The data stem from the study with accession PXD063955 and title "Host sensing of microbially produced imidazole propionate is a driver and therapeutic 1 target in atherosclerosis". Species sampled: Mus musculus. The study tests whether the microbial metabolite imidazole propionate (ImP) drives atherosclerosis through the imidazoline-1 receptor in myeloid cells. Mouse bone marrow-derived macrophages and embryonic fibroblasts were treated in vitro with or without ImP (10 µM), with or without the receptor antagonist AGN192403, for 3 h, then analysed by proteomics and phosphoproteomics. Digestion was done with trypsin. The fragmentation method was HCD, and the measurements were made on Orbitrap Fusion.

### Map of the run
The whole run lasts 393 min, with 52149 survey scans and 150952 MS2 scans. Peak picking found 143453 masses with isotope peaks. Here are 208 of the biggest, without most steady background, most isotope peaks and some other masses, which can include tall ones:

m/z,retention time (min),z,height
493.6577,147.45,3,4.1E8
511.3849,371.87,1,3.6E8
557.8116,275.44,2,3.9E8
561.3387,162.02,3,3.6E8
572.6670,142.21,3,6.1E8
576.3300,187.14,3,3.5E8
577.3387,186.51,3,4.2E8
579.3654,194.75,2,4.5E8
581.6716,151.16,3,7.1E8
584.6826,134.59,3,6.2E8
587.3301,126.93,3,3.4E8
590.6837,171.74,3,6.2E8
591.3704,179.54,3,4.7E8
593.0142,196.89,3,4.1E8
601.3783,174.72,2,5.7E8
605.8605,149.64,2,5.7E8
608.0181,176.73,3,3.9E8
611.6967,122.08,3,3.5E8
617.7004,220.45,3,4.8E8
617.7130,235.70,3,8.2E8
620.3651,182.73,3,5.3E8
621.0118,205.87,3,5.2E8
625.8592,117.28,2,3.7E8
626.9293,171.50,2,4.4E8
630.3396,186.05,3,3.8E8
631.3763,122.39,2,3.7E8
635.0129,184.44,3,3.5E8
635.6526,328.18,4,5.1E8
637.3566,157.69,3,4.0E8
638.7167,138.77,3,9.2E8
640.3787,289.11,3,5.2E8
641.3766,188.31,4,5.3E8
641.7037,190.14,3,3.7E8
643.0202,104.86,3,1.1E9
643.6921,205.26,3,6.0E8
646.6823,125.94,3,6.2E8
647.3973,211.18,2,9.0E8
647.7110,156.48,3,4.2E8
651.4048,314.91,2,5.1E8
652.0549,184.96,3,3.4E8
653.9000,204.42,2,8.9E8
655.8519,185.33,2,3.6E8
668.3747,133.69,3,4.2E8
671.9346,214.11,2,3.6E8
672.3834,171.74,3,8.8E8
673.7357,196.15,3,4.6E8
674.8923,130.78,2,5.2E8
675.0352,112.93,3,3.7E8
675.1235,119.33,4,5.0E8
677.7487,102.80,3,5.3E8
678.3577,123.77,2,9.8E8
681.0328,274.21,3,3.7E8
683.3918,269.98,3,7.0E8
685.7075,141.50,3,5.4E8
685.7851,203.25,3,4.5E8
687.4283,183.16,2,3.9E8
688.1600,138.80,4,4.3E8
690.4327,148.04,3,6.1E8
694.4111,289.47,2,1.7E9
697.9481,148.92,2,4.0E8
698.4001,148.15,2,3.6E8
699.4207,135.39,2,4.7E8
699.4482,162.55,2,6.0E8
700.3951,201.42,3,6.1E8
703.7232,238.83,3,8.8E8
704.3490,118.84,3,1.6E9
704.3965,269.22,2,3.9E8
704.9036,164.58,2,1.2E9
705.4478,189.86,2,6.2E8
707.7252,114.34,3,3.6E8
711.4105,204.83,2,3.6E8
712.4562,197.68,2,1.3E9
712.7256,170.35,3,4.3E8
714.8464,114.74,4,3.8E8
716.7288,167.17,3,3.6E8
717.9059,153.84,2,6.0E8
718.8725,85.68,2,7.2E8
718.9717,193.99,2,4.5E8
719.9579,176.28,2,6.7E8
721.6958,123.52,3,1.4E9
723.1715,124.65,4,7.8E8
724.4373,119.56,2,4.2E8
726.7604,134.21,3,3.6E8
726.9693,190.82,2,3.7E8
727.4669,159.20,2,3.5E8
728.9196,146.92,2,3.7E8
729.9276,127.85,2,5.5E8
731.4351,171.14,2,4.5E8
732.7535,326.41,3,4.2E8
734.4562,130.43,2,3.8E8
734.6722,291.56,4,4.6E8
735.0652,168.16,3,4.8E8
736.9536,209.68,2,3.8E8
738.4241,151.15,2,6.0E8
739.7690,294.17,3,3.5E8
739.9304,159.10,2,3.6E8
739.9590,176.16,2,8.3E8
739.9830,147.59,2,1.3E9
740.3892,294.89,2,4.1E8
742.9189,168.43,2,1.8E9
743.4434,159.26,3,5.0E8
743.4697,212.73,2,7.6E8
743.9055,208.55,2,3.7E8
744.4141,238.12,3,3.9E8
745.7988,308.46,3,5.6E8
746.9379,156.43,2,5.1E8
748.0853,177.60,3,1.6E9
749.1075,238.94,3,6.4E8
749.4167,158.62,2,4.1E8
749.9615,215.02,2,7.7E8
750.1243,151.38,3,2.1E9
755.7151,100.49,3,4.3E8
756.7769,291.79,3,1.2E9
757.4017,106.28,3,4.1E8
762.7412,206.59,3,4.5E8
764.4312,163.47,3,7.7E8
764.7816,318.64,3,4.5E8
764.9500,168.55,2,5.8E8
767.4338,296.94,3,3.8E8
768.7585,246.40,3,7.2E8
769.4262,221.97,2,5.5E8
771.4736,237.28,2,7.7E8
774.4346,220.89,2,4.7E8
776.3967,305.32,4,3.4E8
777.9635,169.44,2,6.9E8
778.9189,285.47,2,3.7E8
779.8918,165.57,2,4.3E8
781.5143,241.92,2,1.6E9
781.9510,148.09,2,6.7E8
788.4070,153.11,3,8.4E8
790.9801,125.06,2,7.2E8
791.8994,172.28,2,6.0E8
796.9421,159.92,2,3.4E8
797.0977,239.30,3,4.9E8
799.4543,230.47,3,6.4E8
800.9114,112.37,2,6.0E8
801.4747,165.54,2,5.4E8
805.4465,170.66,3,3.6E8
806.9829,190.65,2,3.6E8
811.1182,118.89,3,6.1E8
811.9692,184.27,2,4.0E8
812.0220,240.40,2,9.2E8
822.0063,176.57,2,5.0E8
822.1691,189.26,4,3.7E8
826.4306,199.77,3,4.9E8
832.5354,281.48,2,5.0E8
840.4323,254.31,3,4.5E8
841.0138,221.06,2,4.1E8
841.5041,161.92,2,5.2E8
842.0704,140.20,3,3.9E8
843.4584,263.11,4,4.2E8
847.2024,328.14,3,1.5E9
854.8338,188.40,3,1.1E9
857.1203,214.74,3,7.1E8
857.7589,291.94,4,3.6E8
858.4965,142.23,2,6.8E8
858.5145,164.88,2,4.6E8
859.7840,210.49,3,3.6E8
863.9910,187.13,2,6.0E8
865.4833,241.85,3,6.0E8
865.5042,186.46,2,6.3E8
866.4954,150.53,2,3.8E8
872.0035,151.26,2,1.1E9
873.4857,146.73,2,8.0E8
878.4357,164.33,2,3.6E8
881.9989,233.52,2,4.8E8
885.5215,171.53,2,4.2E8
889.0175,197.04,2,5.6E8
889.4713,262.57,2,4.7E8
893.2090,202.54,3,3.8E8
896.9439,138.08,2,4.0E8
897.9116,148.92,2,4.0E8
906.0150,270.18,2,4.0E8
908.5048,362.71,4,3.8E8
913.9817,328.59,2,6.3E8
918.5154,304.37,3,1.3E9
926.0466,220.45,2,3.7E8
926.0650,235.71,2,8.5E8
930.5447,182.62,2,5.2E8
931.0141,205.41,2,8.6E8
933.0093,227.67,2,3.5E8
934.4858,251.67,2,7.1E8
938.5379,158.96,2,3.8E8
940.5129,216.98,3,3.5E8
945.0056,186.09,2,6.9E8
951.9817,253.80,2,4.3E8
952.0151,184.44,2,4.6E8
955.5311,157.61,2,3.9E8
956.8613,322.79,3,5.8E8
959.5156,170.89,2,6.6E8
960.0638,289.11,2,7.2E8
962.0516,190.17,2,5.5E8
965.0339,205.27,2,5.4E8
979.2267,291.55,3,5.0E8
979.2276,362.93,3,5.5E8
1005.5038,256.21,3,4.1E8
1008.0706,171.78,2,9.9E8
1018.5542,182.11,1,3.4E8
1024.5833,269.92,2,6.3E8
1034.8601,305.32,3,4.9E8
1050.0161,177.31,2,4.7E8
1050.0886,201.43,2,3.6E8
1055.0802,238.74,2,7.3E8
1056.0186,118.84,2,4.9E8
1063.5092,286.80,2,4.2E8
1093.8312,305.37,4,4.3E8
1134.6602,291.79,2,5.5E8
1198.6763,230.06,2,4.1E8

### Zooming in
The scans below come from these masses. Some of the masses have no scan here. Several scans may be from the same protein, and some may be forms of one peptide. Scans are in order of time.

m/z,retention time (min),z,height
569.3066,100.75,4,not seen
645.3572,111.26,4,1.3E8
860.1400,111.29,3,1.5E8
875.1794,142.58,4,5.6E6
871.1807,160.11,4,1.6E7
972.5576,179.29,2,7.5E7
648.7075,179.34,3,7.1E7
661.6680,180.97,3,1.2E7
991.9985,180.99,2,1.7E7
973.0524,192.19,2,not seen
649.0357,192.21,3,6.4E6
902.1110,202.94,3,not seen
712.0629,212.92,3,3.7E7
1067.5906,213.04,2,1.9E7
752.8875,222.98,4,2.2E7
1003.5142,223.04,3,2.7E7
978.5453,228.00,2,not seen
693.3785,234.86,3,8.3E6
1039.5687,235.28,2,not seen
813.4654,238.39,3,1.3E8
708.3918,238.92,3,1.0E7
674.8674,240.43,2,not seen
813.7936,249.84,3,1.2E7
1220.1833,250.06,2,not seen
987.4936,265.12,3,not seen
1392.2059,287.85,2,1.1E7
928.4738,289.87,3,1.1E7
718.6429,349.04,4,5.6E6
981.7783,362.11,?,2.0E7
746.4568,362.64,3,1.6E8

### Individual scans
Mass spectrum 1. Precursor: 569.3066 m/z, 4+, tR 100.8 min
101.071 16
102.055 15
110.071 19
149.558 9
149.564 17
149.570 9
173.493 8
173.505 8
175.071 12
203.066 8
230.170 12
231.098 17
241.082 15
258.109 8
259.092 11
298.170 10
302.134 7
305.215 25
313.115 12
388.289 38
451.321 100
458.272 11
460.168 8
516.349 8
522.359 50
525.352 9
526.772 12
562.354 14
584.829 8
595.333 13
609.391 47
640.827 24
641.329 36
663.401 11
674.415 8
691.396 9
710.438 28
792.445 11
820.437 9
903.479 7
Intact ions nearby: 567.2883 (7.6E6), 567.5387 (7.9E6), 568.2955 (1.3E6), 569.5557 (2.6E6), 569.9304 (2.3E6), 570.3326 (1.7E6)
Marked peaks:
ion	m/z
imm Q	101.07
imm E	102.06
a2	175.07
b2	203.07
int(TEA)	302.13
tag ion	305.22
b3-H2O	313.12
y1	451.32
b4	460.17
y2	522.36
y3	609.39
int(EK[+304.2071]T)	663.40
int(EEK[+304.2071])	691.40
y4	710.44
int(EEK[+304.2071]T)	792.45
int(EEEK[+304.2071])	820.44
Best candidate: DSQEEEK[+304.2071]TEALTSAK[+304.2071]
Probability: 0.90
Source protein: Gelsolin (Gsn, P13020)

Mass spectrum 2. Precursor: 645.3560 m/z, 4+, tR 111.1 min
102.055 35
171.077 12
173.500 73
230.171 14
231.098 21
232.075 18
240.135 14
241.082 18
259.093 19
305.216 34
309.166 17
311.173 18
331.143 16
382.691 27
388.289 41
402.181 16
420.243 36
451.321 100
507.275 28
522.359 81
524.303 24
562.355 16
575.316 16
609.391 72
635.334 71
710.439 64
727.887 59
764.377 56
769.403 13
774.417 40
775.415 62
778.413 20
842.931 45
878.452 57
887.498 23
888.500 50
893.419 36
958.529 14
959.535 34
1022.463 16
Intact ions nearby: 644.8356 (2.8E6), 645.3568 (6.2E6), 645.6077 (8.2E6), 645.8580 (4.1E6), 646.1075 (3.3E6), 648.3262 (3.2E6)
Against scan 1, this peptide measures about 304.20 Da heavier. Shared peaks include that scan's y1, y2, y3 and y4. Shifted by that mass: scan 1's b2 to 507.28, b4 to 764.38.
Marked peaks:
ion	m/z
imm E	102.06
int(TE)	231.10
int(EE-H2O)	241.08
int(EE)	259.09
tag ion	305.22
b1	420.24
y1	451.32
b2	507.28
y2	522.36
int(EK[+304.2071])	562.36
y3	609.39
b3	635.33
y4	710.44
b7++	727.89
b4	764.38
b8-H2O++	769.40
b8++	778.41
b9++	842.93
b10++	878.45
b5	893.42
b6	1022.46
Best candidate: [+304.2071]-DSQEEEK[+304.2071]TEALTSAK[+304.2071]
Probability: 0.99
Source protein: Gelsolin (Gsn, P13020)

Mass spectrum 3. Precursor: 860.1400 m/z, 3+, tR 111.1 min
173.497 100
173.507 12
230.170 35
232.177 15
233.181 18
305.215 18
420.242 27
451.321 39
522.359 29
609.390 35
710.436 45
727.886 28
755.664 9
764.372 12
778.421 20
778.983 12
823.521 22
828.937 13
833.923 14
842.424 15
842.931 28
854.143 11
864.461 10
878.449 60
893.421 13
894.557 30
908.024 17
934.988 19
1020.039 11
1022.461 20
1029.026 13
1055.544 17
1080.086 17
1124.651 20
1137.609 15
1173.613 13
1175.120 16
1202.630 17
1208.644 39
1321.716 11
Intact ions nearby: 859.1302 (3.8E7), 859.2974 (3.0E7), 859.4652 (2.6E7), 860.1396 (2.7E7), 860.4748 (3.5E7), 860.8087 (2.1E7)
Same neutral mass as scan 2, in a different charge state and at about the same time. The peaks in common include that scan's b6, b7++, b9++, b10++, y1, y2, y3 and y4.
Marked peaks:
ion	m/z
tag ion	305.22
b1	420.24
y1	451.32
y2	522.36
y3	609.39
y4	710.44
b7++	727.89
b4	764.37
y9++	778.98
y5	823.52
b9-H2O++	833.92
b9++	842.93
precursor-H2O+++	854.14
b10++	878.45
b5	893.42
y6	894.56
y11++	908.02
b11++	934.99
b6	1022.46
b13++	1029.03
b14-H2O++	1055.54
y14++	1080.09
y8	1124.65
Best candidate: [+304.2071]-DSQEEEK[+304.2071]TEALTSAK[+304.2071]
Probability: 0.99
Source protein: Gelsolin (Gsn, P13020)

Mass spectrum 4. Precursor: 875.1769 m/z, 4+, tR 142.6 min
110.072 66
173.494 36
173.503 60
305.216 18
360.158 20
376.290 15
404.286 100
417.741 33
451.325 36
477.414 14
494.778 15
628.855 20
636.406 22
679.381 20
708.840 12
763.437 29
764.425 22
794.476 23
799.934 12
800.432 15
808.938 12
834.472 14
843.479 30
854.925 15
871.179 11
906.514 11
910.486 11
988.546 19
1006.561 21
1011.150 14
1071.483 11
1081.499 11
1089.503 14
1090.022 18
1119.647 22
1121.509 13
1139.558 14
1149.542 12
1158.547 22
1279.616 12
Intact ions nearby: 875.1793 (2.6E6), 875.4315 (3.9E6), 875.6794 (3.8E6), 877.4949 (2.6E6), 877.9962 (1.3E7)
Marked peaks:
ion	m/z
imm H	110.07
tag ion	305.22
int(PFD)	360.16
a1	376.29
b1	404.29
y1	451.33
b9++	628.86
y3	636.41
b10++	679.38
b4	763.44
y5	794.48
b13-H2O++	799.93
b13-H2O++ isotope	800.43
b13++	808.94
b5	834.47
b7-H2O	988.55
b7	1006.56
b8	1119.65
y19++	1121.51
y8	1139.56
Best candidate: [+304.2071]-VPFDAATLHTSTAM[+15.9949]AAQHGMDDDGTGQK[+304.2071]
Probability: 0.45
Also possible: [+304.2071]-VPFDAATLHTSTAMAAQHGM[+15.9949]DDDGTGQK[+304.2071] (0.45)
Source protein: Gelsolin (Gsn, P13020)

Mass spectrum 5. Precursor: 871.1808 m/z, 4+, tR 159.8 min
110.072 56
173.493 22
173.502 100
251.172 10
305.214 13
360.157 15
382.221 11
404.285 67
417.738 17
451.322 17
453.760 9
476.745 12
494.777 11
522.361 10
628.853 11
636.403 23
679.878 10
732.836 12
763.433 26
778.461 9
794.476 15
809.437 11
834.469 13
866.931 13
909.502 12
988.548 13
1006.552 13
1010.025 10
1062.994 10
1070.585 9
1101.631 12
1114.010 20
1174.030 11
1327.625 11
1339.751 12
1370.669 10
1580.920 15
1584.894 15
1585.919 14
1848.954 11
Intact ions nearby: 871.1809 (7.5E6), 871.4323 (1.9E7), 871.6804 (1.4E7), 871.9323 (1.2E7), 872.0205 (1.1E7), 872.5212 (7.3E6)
Marked peaks:
ion	m/z
imm H	110.07
tag ion	305.21
int(PFD)	360.16
b1	404.29
y1	451.32
b9++	628.85
y3	636.40
y11++	732.84
b4	763.43
y5	794.48
b5	834.47
precursor-NH3++++	866.93
y6	909.50
b7-H2O	988.55
b7	1006.55
y18++	1062.99
b8-H2O	1101.63
y10	1327.63
b10-H2O	1339.75
Best candidate: [+304.2071]-VPFDAATLHTSTAMAAQHGMDDDGTGQK[+304.2071]
Probability: 0.90
Source protein: Gelsolin (Gsn, P13020)

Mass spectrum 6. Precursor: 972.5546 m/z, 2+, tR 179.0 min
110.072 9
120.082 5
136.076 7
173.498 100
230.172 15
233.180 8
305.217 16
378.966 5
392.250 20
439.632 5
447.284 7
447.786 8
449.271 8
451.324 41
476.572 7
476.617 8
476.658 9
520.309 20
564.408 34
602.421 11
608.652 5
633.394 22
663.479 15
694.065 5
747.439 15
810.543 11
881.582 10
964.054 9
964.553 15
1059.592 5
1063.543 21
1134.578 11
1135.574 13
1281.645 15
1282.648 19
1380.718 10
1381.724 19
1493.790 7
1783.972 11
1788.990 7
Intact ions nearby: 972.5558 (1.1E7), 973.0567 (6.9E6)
Marked peaks:
ion	m/z
imm F	120.08
tag ion	305.22
b1	392.25
b2	449.27
y1	451.32
b3	520.31
y2	564.41
b4	633.39
y3	663.48
b5	747.44
y4	810.54
y5	881.58
precursor-NH3++	964.05
precursor-NH3++ isotope	964.55
b8	1063.54
b9	1134.58
b9 isotope	1135.57
b10	1281.65
b10 isotope	1282.65
b11	1380.72
Best candidate: [+304.2071]-SGALNSNDAFVLK[+304.2071]
Probability: 0.99
Source protein: Gelsolin (Gsn, P13020)

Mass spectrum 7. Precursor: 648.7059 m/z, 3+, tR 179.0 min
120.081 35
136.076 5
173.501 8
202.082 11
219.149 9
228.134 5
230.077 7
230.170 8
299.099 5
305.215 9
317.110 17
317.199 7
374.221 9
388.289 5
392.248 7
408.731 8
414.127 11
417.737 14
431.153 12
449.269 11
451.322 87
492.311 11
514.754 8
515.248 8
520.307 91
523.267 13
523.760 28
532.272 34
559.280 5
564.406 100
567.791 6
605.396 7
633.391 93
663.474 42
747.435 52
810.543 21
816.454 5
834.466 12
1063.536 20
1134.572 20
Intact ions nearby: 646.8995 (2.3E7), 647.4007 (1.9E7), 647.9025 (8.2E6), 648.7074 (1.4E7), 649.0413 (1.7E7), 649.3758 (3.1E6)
The same neutral mass as scan 6, in a different charge state and at about the same time. Recurring here: scan 6's b4, b5, b8, b9, y1, y2, y3 and y4.
Marked peaks:
ion	m/z
imm F	120.08
int(NS)	202.08
int(LN)	228.13
int(ND)	230.08
int(SND-H2O)	299.10
tag ion	305.22
int(SND)	317.11
b1	392.25
int(NSND)	431.15
b2	449.27
y1	451.32
a3	492.31
b3	520.31
y2	564.41
a4	605.40
b4	633.39
y3	663.47
b5	747.44
y4	810.54
b6-H2O	816.45
b6	834.47
b8	1063.54
b9	1134.57
Best candidate: [+304.2071]-SGALNSNDAFVLK[+304.2071]
Probability: 0.99
Source protein: Gelsolin (Gsn, P13020)

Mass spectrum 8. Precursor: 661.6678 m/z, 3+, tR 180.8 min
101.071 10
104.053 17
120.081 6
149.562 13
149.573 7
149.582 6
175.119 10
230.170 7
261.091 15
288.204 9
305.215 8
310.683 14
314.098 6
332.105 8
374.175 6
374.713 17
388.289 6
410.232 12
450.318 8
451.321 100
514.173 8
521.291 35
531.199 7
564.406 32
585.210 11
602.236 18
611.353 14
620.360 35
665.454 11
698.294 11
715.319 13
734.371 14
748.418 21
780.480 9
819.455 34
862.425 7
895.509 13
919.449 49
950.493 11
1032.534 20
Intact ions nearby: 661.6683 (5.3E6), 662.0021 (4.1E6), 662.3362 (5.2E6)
Marked peaks:
ion	m/z
imm Q	101.07
imm M	104.05
int(ME)	261.09
tag ion	305.22
b3	332.11
int(IME)	374.18
y1	451.32
b5-NH3	514.17
b5	531.20
y2	564.41
b6-NH3	585.21
b6	602.24
y3	665.45
b7-NH3	698.29
b7	715.32
y4	780.48
y5	895.51
Best candidate: C[+57.0215]GNQAAIMELDDTLK[+304.2071]
Probability: 0.99
Source protein: Serine/threonine-protein phosphatase 2A catalytic subunit alpha isoform (Ppp2ca, P63330) (or a close relative)

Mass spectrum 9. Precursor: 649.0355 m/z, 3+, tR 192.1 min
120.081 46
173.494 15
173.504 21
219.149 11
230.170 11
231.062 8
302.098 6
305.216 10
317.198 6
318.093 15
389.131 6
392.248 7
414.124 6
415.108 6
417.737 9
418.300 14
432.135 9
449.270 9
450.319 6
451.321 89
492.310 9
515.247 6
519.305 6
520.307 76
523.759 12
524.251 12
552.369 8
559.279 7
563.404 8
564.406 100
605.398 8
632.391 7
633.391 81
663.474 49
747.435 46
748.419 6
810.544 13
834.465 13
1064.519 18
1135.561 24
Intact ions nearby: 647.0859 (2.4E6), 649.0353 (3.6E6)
Compared with scan 7, the neutral mass is about 0.99 Da heavier. Recurring here: scan 7's b3, b4, b5, b6, y1, y2, y3 and y4. Shifted by that mass: scan 7's b8 to 1064.52, b9 to 1135.56.
Marked peaks:
ion	m/z
imm F	120.08
int(N[+0.9840]D)	231.06
int(N[+0.9840]DA)	302.10
tag ion	305.22
int(SN[+0.9840]D)	318.09
int(SN[+0.9840]DA)	389.13
b1	392.25
int(NSN[+0.9840]D)	432.14
b2	449.27
y1	451.32
a3	492.31
b3	520.31
y2	564.41
a4	605.40
b4	633.39
y3	663.47
b5	747.44
y4	810.54
b6	834.47
b8	1064.52
b9	1135.56
Best candidate: [+304.2071]-SGALNSN[+0.9840]DAFVLK[+304.2071]
Probability: 0.95
Source protein: Gelsolin (Gsn, P13020)

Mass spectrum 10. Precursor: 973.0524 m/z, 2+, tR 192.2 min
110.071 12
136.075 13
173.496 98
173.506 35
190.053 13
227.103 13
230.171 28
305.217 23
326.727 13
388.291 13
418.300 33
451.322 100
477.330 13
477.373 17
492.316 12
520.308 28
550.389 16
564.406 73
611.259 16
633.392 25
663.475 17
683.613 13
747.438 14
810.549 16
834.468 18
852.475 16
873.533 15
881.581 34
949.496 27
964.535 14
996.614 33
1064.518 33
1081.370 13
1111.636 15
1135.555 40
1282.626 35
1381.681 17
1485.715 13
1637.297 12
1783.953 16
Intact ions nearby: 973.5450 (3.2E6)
Same neutral mass as scan 9, in a different charge state and at about the same time. The peaks in common include that scan's b5, b6, b8, b9, y1, y2, y3 and y4.
Marked peaks:
ion	m/z
tag ion	305.22
y1	451.32
a3	492.32
b3	520.31
y2	564.41
b4	633.39
y3	663.48
b5	747.44
y4	810.55
b6	834.47
y5	881.58
b7	949.50
precursor-NH3++	964.54
y6	996.61
b8	1064.52
y7	1111.64
b9	1135.56
b10	1282.63
Best candidate: [+304.2071]-SGALNSN[+0.9840]DAFVLK[+304.2071]
Probability: 0.99
Source protein: Gelsolin (Gsn, P13020)

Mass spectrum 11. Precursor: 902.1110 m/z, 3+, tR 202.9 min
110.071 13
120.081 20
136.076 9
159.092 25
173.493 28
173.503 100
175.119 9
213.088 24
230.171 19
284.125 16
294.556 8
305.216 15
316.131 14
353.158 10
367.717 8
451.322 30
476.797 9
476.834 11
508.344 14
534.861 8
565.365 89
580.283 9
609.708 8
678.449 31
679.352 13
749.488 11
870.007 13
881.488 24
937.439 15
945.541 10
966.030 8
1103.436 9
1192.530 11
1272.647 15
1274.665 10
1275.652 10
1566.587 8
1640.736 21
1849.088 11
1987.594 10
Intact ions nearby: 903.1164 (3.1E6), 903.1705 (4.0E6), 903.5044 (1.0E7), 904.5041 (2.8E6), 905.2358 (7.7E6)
Marked peaks:
ion	m/z
imm H	110.07
imm F	120.08
imm W	159.09
int(PD)	213.09
int(PDA)	284.13
tag ion	305.22
int(WE)	316.13
b3	353.16
y1	451.32
y2	508.34
y3	565.37
b5	580.28
y4	678.45
b6	679.35
y5	749.49
b8	937.44
b11-H2O	1192.53
b15	1640.74
Best candidate: SQHVQVEEGSEPDAFWEALGGK[+304.2071]
Probability: 0.90
Source protein: Gelsolin (Gsn, P13020)

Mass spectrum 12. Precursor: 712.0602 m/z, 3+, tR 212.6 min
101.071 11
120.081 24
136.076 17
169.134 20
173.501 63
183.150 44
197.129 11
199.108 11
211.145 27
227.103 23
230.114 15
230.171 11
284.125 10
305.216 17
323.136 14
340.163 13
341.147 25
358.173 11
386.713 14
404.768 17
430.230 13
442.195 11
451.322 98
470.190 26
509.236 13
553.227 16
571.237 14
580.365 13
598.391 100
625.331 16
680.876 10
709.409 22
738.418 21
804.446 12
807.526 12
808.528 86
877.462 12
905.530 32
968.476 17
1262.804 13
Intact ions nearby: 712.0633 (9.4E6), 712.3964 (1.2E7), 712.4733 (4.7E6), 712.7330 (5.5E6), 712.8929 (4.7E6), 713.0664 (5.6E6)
Marked peaks:
ion	m/z
a1	101.07
imm F	120.08
int(LP-CO)	183.15
int(TP)	199.11
int(LP)	211.15
int(PE)	227.10
b2	230.11
int(PEG)	284.13
tag ion	305.22
b3-H2O	340.16
b3-NH3	341.15
b3	358.17
y4++	404.77
y1	451.32
int(PEGGE)	470.19
int(PEGGET)	571.24
y2	598.39
b6-H2O	625.33
y10-H2O++	680.88
b7-H2O	738.42
y4	808.53
Best candidate: QTQVSVLPEGGETPLFK[+304.2071]
Probability: 0.90
Source protein: Gelsolin (Gsn, P13020)

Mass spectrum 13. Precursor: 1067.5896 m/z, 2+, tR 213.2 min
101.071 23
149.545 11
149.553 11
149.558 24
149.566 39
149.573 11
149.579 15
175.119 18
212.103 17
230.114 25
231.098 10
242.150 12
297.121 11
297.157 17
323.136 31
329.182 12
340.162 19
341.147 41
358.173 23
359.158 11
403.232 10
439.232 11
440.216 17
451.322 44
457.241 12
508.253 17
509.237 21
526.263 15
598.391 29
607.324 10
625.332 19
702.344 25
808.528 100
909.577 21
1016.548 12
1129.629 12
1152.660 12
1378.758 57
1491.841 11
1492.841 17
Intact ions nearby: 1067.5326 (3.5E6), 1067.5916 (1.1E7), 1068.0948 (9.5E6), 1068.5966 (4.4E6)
The same neutral mass as scan 12, at another charge. The peaks in common include that scan's b2, b3, y1, y2 and y4.
Marked peaks:
ion	m/z
a1	101.07
b2-H2O	212.10
b2	230.11
int(ET)	231.10
int(TQV)	329.18
b3-H2O	340.16
b3-NH3	341.15
b3	358.17
b4-H2O	439.23
b4-NH3	440.22
y1	451.32
b4	457.24
b5-H2O	526.26
y2	598.39
b6-H2O	625.33
y4	808.53
y5	909.58
y8	1152.66
y10	1378.76
y11	1491.84
y11 isotope	1492.84
Best candidate: QTQVSVLPEGGETPLFK[+304.2071]
Probability: 0.99
Source protein: Gelsolin (Gsn, P13020)

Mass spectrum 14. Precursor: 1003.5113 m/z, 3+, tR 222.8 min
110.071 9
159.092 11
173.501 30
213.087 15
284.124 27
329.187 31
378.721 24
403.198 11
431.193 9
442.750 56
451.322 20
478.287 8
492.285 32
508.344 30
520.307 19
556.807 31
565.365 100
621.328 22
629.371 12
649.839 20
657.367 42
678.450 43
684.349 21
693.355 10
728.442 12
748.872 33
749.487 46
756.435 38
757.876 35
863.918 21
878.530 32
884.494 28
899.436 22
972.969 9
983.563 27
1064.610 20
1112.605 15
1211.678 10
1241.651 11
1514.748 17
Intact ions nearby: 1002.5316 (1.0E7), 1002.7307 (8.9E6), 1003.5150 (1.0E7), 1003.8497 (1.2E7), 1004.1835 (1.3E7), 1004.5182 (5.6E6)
Compared with scan 11, this peptide measures about 304.20 Da heavier. The peaks in common include scan 11's y1, y2, y3, y4 and y5. Shifted by that mass: that scan's b3 to 657.37, b5 to 884.49, b6 to 983.56, b8 to 1241.65.
Marked peaks:
ion	m/z
imm H	110.07
imm W	159.09
int(PD)	213.09
int(PDA)	284.12
b3++	329.19
b4++	378.72
int(PDAF)	431.19
b5++	442.75
y1	451.32
b6++	492.29
y2	508.34
b2	520.31
b7++	556.81
y3	565.37
b8++	621.33
a3	629.37
b9++	649.84
b3	657.37
y4	678.45
b10-H2O++	684.35
b10++	693.36
a4	728.44
b11-H2O++	748.87
y5	749.49
b4	756.44
b11++	757.88
b13++	863.92
y6	878.53
b5	884.49
b14++	899.44
b15++	972.97
b6	983.56
y7	1064.61
b7	1112.61
y8	1211.68
b8	1241.65
b11	1514.75
Best candidate: [+304.2071]-SQHVQVEEGSEPDAFWEALGGK[+304.2071]
Probability: 0.99
Source protein: Gelsolin (Gsn, P13020)

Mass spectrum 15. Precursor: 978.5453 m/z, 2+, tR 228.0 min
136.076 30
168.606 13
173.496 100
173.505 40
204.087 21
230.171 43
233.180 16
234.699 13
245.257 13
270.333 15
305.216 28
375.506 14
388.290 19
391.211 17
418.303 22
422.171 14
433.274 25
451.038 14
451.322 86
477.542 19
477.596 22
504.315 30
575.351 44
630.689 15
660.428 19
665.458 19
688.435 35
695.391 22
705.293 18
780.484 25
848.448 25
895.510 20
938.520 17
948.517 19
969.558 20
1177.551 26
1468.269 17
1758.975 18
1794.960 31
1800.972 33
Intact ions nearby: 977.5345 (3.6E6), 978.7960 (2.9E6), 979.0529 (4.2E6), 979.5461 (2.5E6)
Relative to scan 8, this peptide measures about 26.91 Da lighter. Recurring here: scan 8's y1, y3, y4 and y5.
Marked peaks:
ion	m/z
tag ion	305.22
b1	433.27
y1	451.32
b2	504.32
b3	575.35
y3	665.46
b4	688.44
y4	780.48
y5	895.51
b6	948.52
precursor-H2O++	969.56
Best candidate: [+304.2071]-QAAIMELDDTLK[+304.2071]
Probability: 0.90
Source protein: Serine/threonine-protein phosphatase 2A catalytic subunit alpha isoform (Ppp2ca, P63330) (or a close relative)

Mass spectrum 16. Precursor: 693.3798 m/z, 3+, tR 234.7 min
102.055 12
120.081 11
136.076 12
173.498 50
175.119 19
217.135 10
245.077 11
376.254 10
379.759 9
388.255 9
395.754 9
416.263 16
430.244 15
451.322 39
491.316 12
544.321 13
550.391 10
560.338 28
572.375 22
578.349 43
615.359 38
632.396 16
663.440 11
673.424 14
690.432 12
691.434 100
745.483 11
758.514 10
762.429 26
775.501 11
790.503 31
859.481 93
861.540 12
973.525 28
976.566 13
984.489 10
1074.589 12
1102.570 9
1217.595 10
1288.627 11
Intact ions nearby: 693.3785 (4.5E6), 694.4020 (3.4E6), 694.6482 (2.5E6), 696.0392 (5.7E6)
Marked peaks:
ion	m/z
imm E	102.06
imm F	120.08
y1	175.12
int(DE)	245.08
y4	416.26
y8++	430.24
b2	491.32
y5	544.32
b3-H2O	560.34
b3	578.35
y6	615.36
a4	663.44
b4-H2O	673.42
b4	691.43
y7	762.43
b5	790.50
y8	859.48
b6	861.54
y9	973.53
b7	976.57
y10	1102.57
y11	1217.60
y12	1288.63
Best candidate: [+304.2071]-SVSLVADENPFAQGALR
Probability: 0.99
Source protein: Gelsolin (Gsn, P13020)

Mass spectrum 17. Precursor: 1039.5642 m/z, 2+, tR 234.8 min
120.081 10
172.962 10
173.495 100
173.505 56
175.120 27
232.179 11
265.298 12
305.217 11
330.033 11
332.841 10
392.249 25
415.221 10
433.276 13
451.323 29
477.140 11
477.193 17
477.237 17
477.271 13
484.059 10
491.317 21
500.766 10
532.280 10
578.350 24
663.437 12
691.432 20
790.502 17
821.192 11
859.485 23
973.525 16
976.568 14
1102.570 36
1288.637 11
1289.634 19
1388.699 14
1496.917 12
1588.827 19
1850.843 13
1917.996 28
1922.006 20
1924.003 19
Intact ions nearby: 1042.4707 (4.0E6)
The same neutral mass as scan 16, at another charge and at about the same time. Shared peaks include scan 16's b4, b5, b7, y1, y8, y9, y10 and y12.
Marked peaks:
ion	m/z
imm F	120.08
y1	175.12
tag ion	305.22
b1	392.25
b2	491.32
b3	578.35
a4	663.44
b4	691.43
b5	790.50
y8	859.49
y9	973.53
b7	976.57
y10	1102.57
y12	1288.64
Best candidate: [+304.2071]-SVSLVADENPFAQGALR
Probability: 0.99
Source protein: Gelsolin (Gsn, P13020)

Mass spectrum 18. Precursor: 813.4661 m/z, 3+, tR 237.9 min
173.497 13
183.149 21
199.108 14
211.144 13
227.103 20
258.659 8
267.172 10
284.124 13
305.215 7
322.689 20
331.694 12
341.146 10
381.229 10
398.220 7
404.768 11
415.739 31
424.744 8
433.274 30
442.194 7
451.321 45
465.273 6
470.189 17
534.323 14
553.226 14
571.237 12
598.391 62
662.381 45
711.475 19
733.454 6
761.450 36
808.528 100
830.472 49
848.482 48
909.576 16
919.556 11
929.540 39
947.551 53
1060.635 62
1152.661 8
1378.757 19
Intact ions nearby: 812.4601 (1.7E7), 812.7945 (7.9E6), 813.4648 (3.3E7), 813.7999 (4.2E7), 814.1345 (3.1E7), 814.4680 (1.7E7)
Against scan 13, this peptide measures about 304.21 Da heavier. The peaks in common include scan 13's y1, y2, y4, y5, y8 and y10. Moved by the same mass: that scan's b2 to 534.32, b3 to 662.38, b4 to 761.45.
Marked peaks:
ion	m/z
int(LP-CO)	183.15
int(TP)	199.11
int(LP)	211.14
int(PE)	227.10
int(PEG)	284.12
tag ion	305.22
int(PEGG)	341.15
y4++	404.77
b1	433.27
y1	451.32
int(PEGGE)	470.19
b2	534.32
int(PEGGET)	571.24
y2	598.39
b3	662.38
y3	711.48
a4	733.45
b4	761.45
y4	808.53
b5-H2O	830.47
b5	848.48
y5	909.58
a6	919.56
b6-H2O	929.54
b6	947.55
b7	1060.64
y8	1152.66
y10	1378.76
Best candidate: [+304.2071]-QTQVSVLPEGGETPLFK[+304.2071]
Probability: 0.99
Source protein: Gelsolin (Gsn, P13020)

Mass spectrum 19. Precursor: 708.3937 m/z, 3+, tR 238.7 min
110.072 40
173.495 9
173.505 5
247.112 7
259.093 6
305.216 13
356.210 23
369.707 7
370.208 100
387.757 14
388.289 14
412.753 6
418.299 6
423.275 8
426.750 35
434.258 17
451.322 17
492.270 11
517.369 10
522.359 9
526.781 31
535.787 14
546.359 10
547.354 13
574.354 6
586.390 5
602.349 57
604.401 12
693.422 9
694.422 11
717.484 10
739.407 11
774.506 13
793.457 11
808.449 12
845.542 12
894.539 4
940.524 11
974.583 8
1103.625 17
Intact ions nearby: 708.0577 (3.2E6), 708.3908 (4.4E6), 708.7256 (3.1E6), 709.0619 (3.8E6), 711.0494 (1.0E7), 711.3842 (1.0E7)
Marked peaks:
ion	m/z
imm H	110.07
y2	247.11
tag ion	305.22
b4++	370.21
b5++	426.75
b1	434.26
b6++	492.27
b7-H2O++	526.78
b7++	535.79
int(GGK[+304.2071])	547.35
a3	574.35
b3	602.35
int(FGGK[+304.2071])	694.42
b4	739.41
y5	793.46
y6	940.52
Best candidate: [+304.2071]-EPAHLMSLFGGK[+304.2071]PM
Probability: 0.99
Source protein: Gelsolin (Gsn, P13020)

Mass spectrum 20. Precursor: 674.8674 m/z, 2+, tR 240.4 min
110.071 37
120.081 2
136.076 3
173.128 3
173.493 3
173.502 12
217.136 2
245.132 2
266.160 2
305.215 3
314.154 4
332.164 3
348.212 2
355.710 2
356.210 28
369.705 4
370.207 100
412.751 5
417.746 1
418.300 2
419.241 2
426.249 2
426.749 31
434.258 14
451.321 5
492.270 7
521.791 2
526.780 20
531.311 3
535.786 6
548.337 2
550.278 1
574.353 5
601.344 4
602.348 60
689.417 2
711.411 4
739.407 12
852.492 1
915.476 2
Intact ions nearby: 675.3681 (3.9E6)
Compared with scan 19, this peptide measures about 774.44 Da lighter. The peaks in common include that scan's b1, b3, b4, b4++, b5++, b6++ and b7++.
Marked peaks:
ion	m/z
imm H	110.07
imm F	120.08
int(LM-CO)	217.14
int(LM)	245.13
tag ion	305.22
int(LMS-H2O)	314.15
int(LMS)	332.16
b4++	370.21
b5-H2O++	417.75
int(PAHL)	419.24
b5++	426.75
b1	434.26
b6++	492.27
b7-H2O++	526.78
b2	531.31
b7++	535.79
int(PAHLM)	550.28
a3	574.35
b3	602.35
a4	711.41
b4	739.41
b5	852.49
y8	915.48
Best candidate: [+304.2071]-EPAHLMSLF
Probability: 0.99
Source protein: Gelsolin (Gsn, P13020)

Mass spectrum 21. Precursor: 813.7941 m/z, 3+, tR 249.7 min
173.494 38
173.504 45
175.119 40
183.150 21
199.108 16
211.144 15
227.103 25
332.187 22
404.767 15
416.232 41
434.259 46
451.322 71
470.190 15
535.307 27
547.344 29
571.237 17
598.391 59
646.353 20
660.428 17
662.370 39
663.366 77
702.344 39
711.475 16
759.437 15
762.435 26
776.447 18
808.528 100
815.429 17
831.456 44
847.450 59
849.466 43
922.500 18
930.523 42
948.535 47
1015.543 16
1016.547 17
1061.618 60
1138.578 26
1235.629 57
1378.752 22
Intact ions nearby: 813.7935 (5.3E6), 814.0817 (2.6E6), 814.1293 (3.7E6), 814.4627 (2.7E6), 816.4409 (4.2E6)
Against scan 18, this peptide measures about 0.98 Da heavier. The peaks in common include that scan's y1, y2, y3, y4, y4++ and y10. Shifted by that mass: scan 18's b1 to 434.26, b2 to 535.31, b3 to 663.37, b4 to 762.44, b5 to 849.47.
Marked peaks:
ion	m/z
int(LP-CO)	183.15
int(TP)	199.11
int(LP)	211.14
int(PE)	227.10
y4++	404.77
b1	434.26
y1	451.32
int(PEGGE)	470.19
b2	535.31
int(PEGGET)	571.24
y2	598.39
b3	663.37
y3	711.48
b4	762.44
y4	808.53
b5-H2O	831.46
b5	849.47
b6-H2O	930.52
b6	948.54
b7	1061.62
y10	1378.75
Best candidate: [+304.2071]-Q[+0.9840]TQVSVLPEGGETPLFK[+304.2071]
Probability: 0.99
Source protein: Gelsolin (Gsn, P13020)

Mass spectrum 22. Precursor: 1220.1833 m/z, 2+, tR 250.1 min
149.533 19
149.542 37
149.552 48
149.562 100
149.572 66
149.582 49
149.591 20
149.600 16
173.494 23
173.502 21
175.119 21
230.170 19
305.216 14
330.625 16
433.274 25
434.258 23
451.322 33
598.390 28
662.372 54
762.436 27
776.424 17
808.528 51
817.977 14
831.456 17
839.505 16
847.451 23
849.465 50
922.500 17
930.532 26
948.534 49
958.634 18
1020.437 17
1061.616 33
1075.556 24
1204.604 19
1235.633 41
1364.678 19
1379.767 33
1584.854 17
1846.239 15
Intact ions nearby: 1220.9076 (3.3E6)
Marked peaks:
ion	m/z
tag ion	305.22
b1	434.26
y1	451.32
y2	598.39
b4	762.44
y4	808.53
b5-H2O	831.46
b5	849.47
b6-H2O	930.53
b6	948.53
b7	1061.62
Best candidate: [+304.2071]-Q[+0.9840]TQVSVLPEGGETPLFK[+304.2071]
Probability: 0.45
Also possible: [+304.2071]-QTQ[+0.9840]VSVLPEGGETPLFK[+304.2071] (0.15)
Source protein: Gelsolin (Gsn, P13020), if the peptide is right

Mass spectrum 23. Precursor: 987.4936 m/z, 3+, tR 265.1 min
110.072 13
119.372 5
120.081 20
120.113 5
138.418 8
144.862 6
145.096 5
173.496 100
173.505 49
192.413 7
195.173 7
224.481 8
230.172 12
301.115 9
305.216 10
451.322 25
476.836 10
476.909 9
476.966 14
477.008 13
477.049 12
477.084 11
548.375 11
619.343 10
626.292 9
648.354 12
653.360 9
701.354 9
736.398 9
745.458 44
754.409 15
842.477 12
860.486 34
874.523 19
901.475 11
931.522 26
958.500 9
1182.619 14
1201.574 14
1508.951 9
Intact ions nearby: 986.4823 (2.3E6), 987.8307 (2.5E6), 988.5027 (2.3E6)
Marked peaks:
ion	m/z
imm H	110.07
imm F	120.08
int(GQD)	301.12
tag ion	305.22
b4	653.36
b5-H2O	736.40
y7	745.46
b5	754.41
y8-H2O	842.48
y8	860.49
b6	901.48
y9	931.52
b7	958.50
y11	1182.62
b9	1201.57
Best candidate: [+304.2071]-GAGYTFGQDISETFNHAN[+0.9840]GLTLVSR
Probability: 0.90
Source protein: Serine/threonine-protein phosphatase 2A catalytic subunit alpha isoform (Ppp2ca, P63330) (or a close relative)

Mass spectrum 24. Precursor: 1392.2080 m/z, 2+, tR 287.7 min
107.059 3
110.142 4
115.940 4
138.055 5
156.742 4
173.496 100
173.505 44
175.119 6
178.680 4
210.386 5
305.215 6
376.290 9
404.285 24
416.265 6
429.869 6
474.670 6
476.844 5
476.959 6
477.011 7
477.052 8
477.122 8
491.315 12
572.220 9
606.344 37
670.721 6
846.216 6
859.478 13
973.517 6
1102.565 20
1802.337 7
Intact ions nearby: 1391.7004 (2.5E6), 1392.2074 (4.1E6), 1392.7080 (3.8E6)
Marked peaks:
ion	m/z
y1	175.12
tag ion	305.22
a1	376.29
b1	404.29
y4	416.27
b2	491.32
b3	606.34
y8	859.48
y9	973.52
y10	1102.57
Best candidate: [+304.2071]-VSN[+0.9840]GAGSMSVSLVADENPFAQGALR selected as M+1
Probability: 0.90
Source protein: Gelsolin (Gsn, P13020)

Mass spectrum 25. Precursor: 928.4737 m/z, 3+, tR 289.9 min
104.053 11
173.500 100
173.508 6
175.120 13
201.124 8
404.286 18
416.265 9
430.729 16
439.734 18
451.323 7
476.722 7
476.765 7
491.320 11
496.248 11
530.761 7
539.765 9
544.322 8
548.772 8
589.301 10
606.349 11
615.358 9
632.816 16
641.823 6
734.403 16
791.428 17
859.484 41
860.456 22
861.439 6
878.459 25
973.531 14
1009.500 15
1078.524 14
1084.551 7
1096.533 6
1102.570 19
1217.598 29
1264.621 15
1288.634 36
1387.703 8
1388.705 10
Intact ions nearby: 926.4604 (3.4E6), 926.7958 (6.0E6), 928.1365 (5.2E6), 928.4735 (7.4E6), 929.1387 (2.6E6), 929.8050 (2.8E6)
Marked peaks:
ion	m/z
imm M	104.05
y1	175.12
int(SL)	201.12
b1	404.29
y4	416.27
b2	491.32
y5	544.32
b3	606.35
y6	615.36
b5	734.40
b6	791.43
y8	859.48
b7-H2O	860.46
b7-NH3	861.44
b7	878.46
y9	973.53
b8	1009.50
b9-H2O	1078.52
y10-H2O	1084.55
b9	1096.53
y10	1102.57
y11	1217.60
b11-H2O	1264.62
y12	1288.63
y13	1387.70
y13 isotope	1388.71
Best candidate: [+304.2071]-VSN[+0.9840]GAGSMSVSLVADENPFAQGALR selected as M+1
Probability: 0.90
Source protein: Gelsolin (Gsn, P13020)

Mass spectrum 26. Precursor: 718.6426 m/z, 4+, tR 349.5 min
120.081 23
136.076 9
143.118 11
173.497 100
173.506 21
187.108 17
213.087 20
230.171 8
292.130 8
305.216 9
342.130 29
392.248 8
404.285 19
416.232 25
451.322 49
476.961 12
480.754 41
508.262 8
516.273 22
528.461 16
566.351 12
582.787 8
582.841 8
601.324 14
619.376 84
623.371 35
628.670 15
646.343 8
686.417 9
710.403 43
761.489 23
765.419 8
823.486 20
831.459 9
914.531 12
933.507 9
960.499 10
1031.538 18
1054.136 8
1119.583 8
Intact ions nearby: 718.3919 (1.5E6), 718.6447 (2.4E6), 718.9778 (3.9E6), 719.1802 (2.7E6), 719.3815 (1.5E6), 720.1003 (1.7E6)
Marked peaks:
ion	m/z
imm F	120.08
tag ion	305.22
y1	451.32
y2	566.35
y8++	619.38
y3	623.37
b6	831.46
b7	960.50
Best candidate: [+304.2071]-EASAAPEQSLVC[+57.0215]SFLQLIGDK[+304.2071]
Probability: 0.90
Source protein: FYVE, RhoGEF and PH domain-containing protein 2 (Fgd2, Q8BY35)

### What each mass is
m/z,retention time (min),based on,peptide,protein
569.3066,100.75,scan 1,DSQEEEK[+304.2071]TEALTSAK[+304.2071],Gsn
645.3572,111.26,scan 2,[+304.2071]-DSQEEEK[+304.2071]TEALTSAK[+304.2071],Gsn
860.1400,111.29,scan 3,[+304.2071]-DSQEEEK[+304.2071]TEALTSAK[+304.2071],Gsn
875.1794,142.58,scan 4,[+304.2071]-VPFDAATLHTSTAM[+15.9949]AAQHGMDDDGTGQK[+304.2071] (site uncertain),Gsn
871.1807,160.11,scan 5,[+304.2071]-VPFDAATLHTSTAMAAQHGMDDDGTGQK[+304.2071],Gsn
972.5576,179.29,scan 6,[+304.2071]-SGALNSNDAFVLK[+304.2071],Gsn
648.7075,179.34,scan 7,[+304.2071]-SGALNSNDAFVLK[+304.2071],Gsn
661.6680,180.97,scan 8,C[+57.0215]GNQAAIMELDDTLK[+304.2071],Ppp2ca (or a close relative)
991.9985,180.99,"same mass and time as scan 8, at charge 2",C[+57.0215]GNQAAIMELDDTLK[+304.2071],Ppp2ca (or a close relative)
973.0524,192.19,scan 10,[+304.2071]-SGALNSN[+0.9840]DAFVLK[+304.2071],Gsn
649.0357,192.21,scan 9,[+304.2071]-SGALNSN[+0.9840]DAFVLK[+304.2071],Gsn
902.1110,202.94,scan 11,SQHVQVEEGSEPDAFWEALGGK[+304.2071],Gsn
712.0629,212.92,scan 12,QTQVSVLPEGGETPLFK[+304.2071],Gsn
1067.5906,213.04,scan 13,QTQVSVLPEGGETPLFK[+304.2071],Gsn
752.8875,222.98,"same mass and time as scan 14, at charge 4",[+304.2071]-SQHVQVEEGSEPDAFWEALGGK[+304.2071],Gsn
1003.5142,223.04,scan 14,[+304.2071]-SQHVQVEEGSEPDAFWEALGGK[+304.2071],Gsn
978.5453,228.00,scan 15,[+304.2071]-QAAIMELDDTLK[+304.2071],Ppp2ca (or a close relative)
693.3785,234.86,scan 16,[+304.2071]-SVSLVADENPFAQGALR,Gsn
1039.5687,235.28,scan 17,[+304.2071]-SVSLVADENPFAQGALR,Gsn
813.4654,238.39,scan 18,[+304.2071]-QTQVSVLPEGGETPLFK[+304.2071],Gsn
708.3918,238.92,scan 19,[+304.2071]-EPAHLMSLFGGK[+304.2071]PM,Gsn
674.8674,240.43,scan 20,[+304.2071]-EPAHLMSLF,Gsn
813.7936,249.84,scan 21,[+304.2071]-Q[+0.9840]TQVSVLPEGGETPLFK[+304.2071],Gsn
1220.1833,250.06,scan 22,[+304.2071]-Q[+0.9840]TQVSVLPEGGETPLFK[+304.2071] (only a guess),"Gsn, if the peptide is right"
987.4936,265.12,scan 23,[+304.2071]-GAGYTFGQDISETFNHAN[+0.9840]GLTLVSR,Ppp2ca (or a close relative)
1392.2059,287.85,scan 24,[+304.2071]-VSN[+0.9840]GAGSMSVSLVADENPFAQGALR selected as M+1,Gsn
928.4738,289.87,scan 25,[+304.2071]-VSN[+0.9840]GAGSMSVSLVADENPFAQGALR selected as M+1,Gsn
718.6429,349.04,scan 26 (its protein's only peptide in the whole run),[+304.2071]-EASAAPEQSLVC[+57.0215]SFLQLIGDK[+304.2071],Fgd2 (rests on one peptide)
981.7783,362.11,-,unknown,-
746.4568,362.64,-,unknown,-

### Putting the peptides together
- Scans 1, 2, 3, 4, 5, 6, 7, 9, 10, 11, 12, 13, 14, 16, 17, 18, 19, 20, 21, 24 and 25: 9 peptides of Gelsolin (Gsn, P13020). These scans cover residues 301-325, 372-388, 418-445, 529-542, 583-595, 625-646 and 712-726 of its 780 residues. Scan 22 may belong here too.
- Scans 8, 15 and 23: 3 peptides of Serine/threonine-protein phosphatase 2A catalytic subunit alpha isoform (Ppp2ca, P63330). These scans cover residues 215-239 and 269-283 of its 309 residues. Each could also come from a close relative.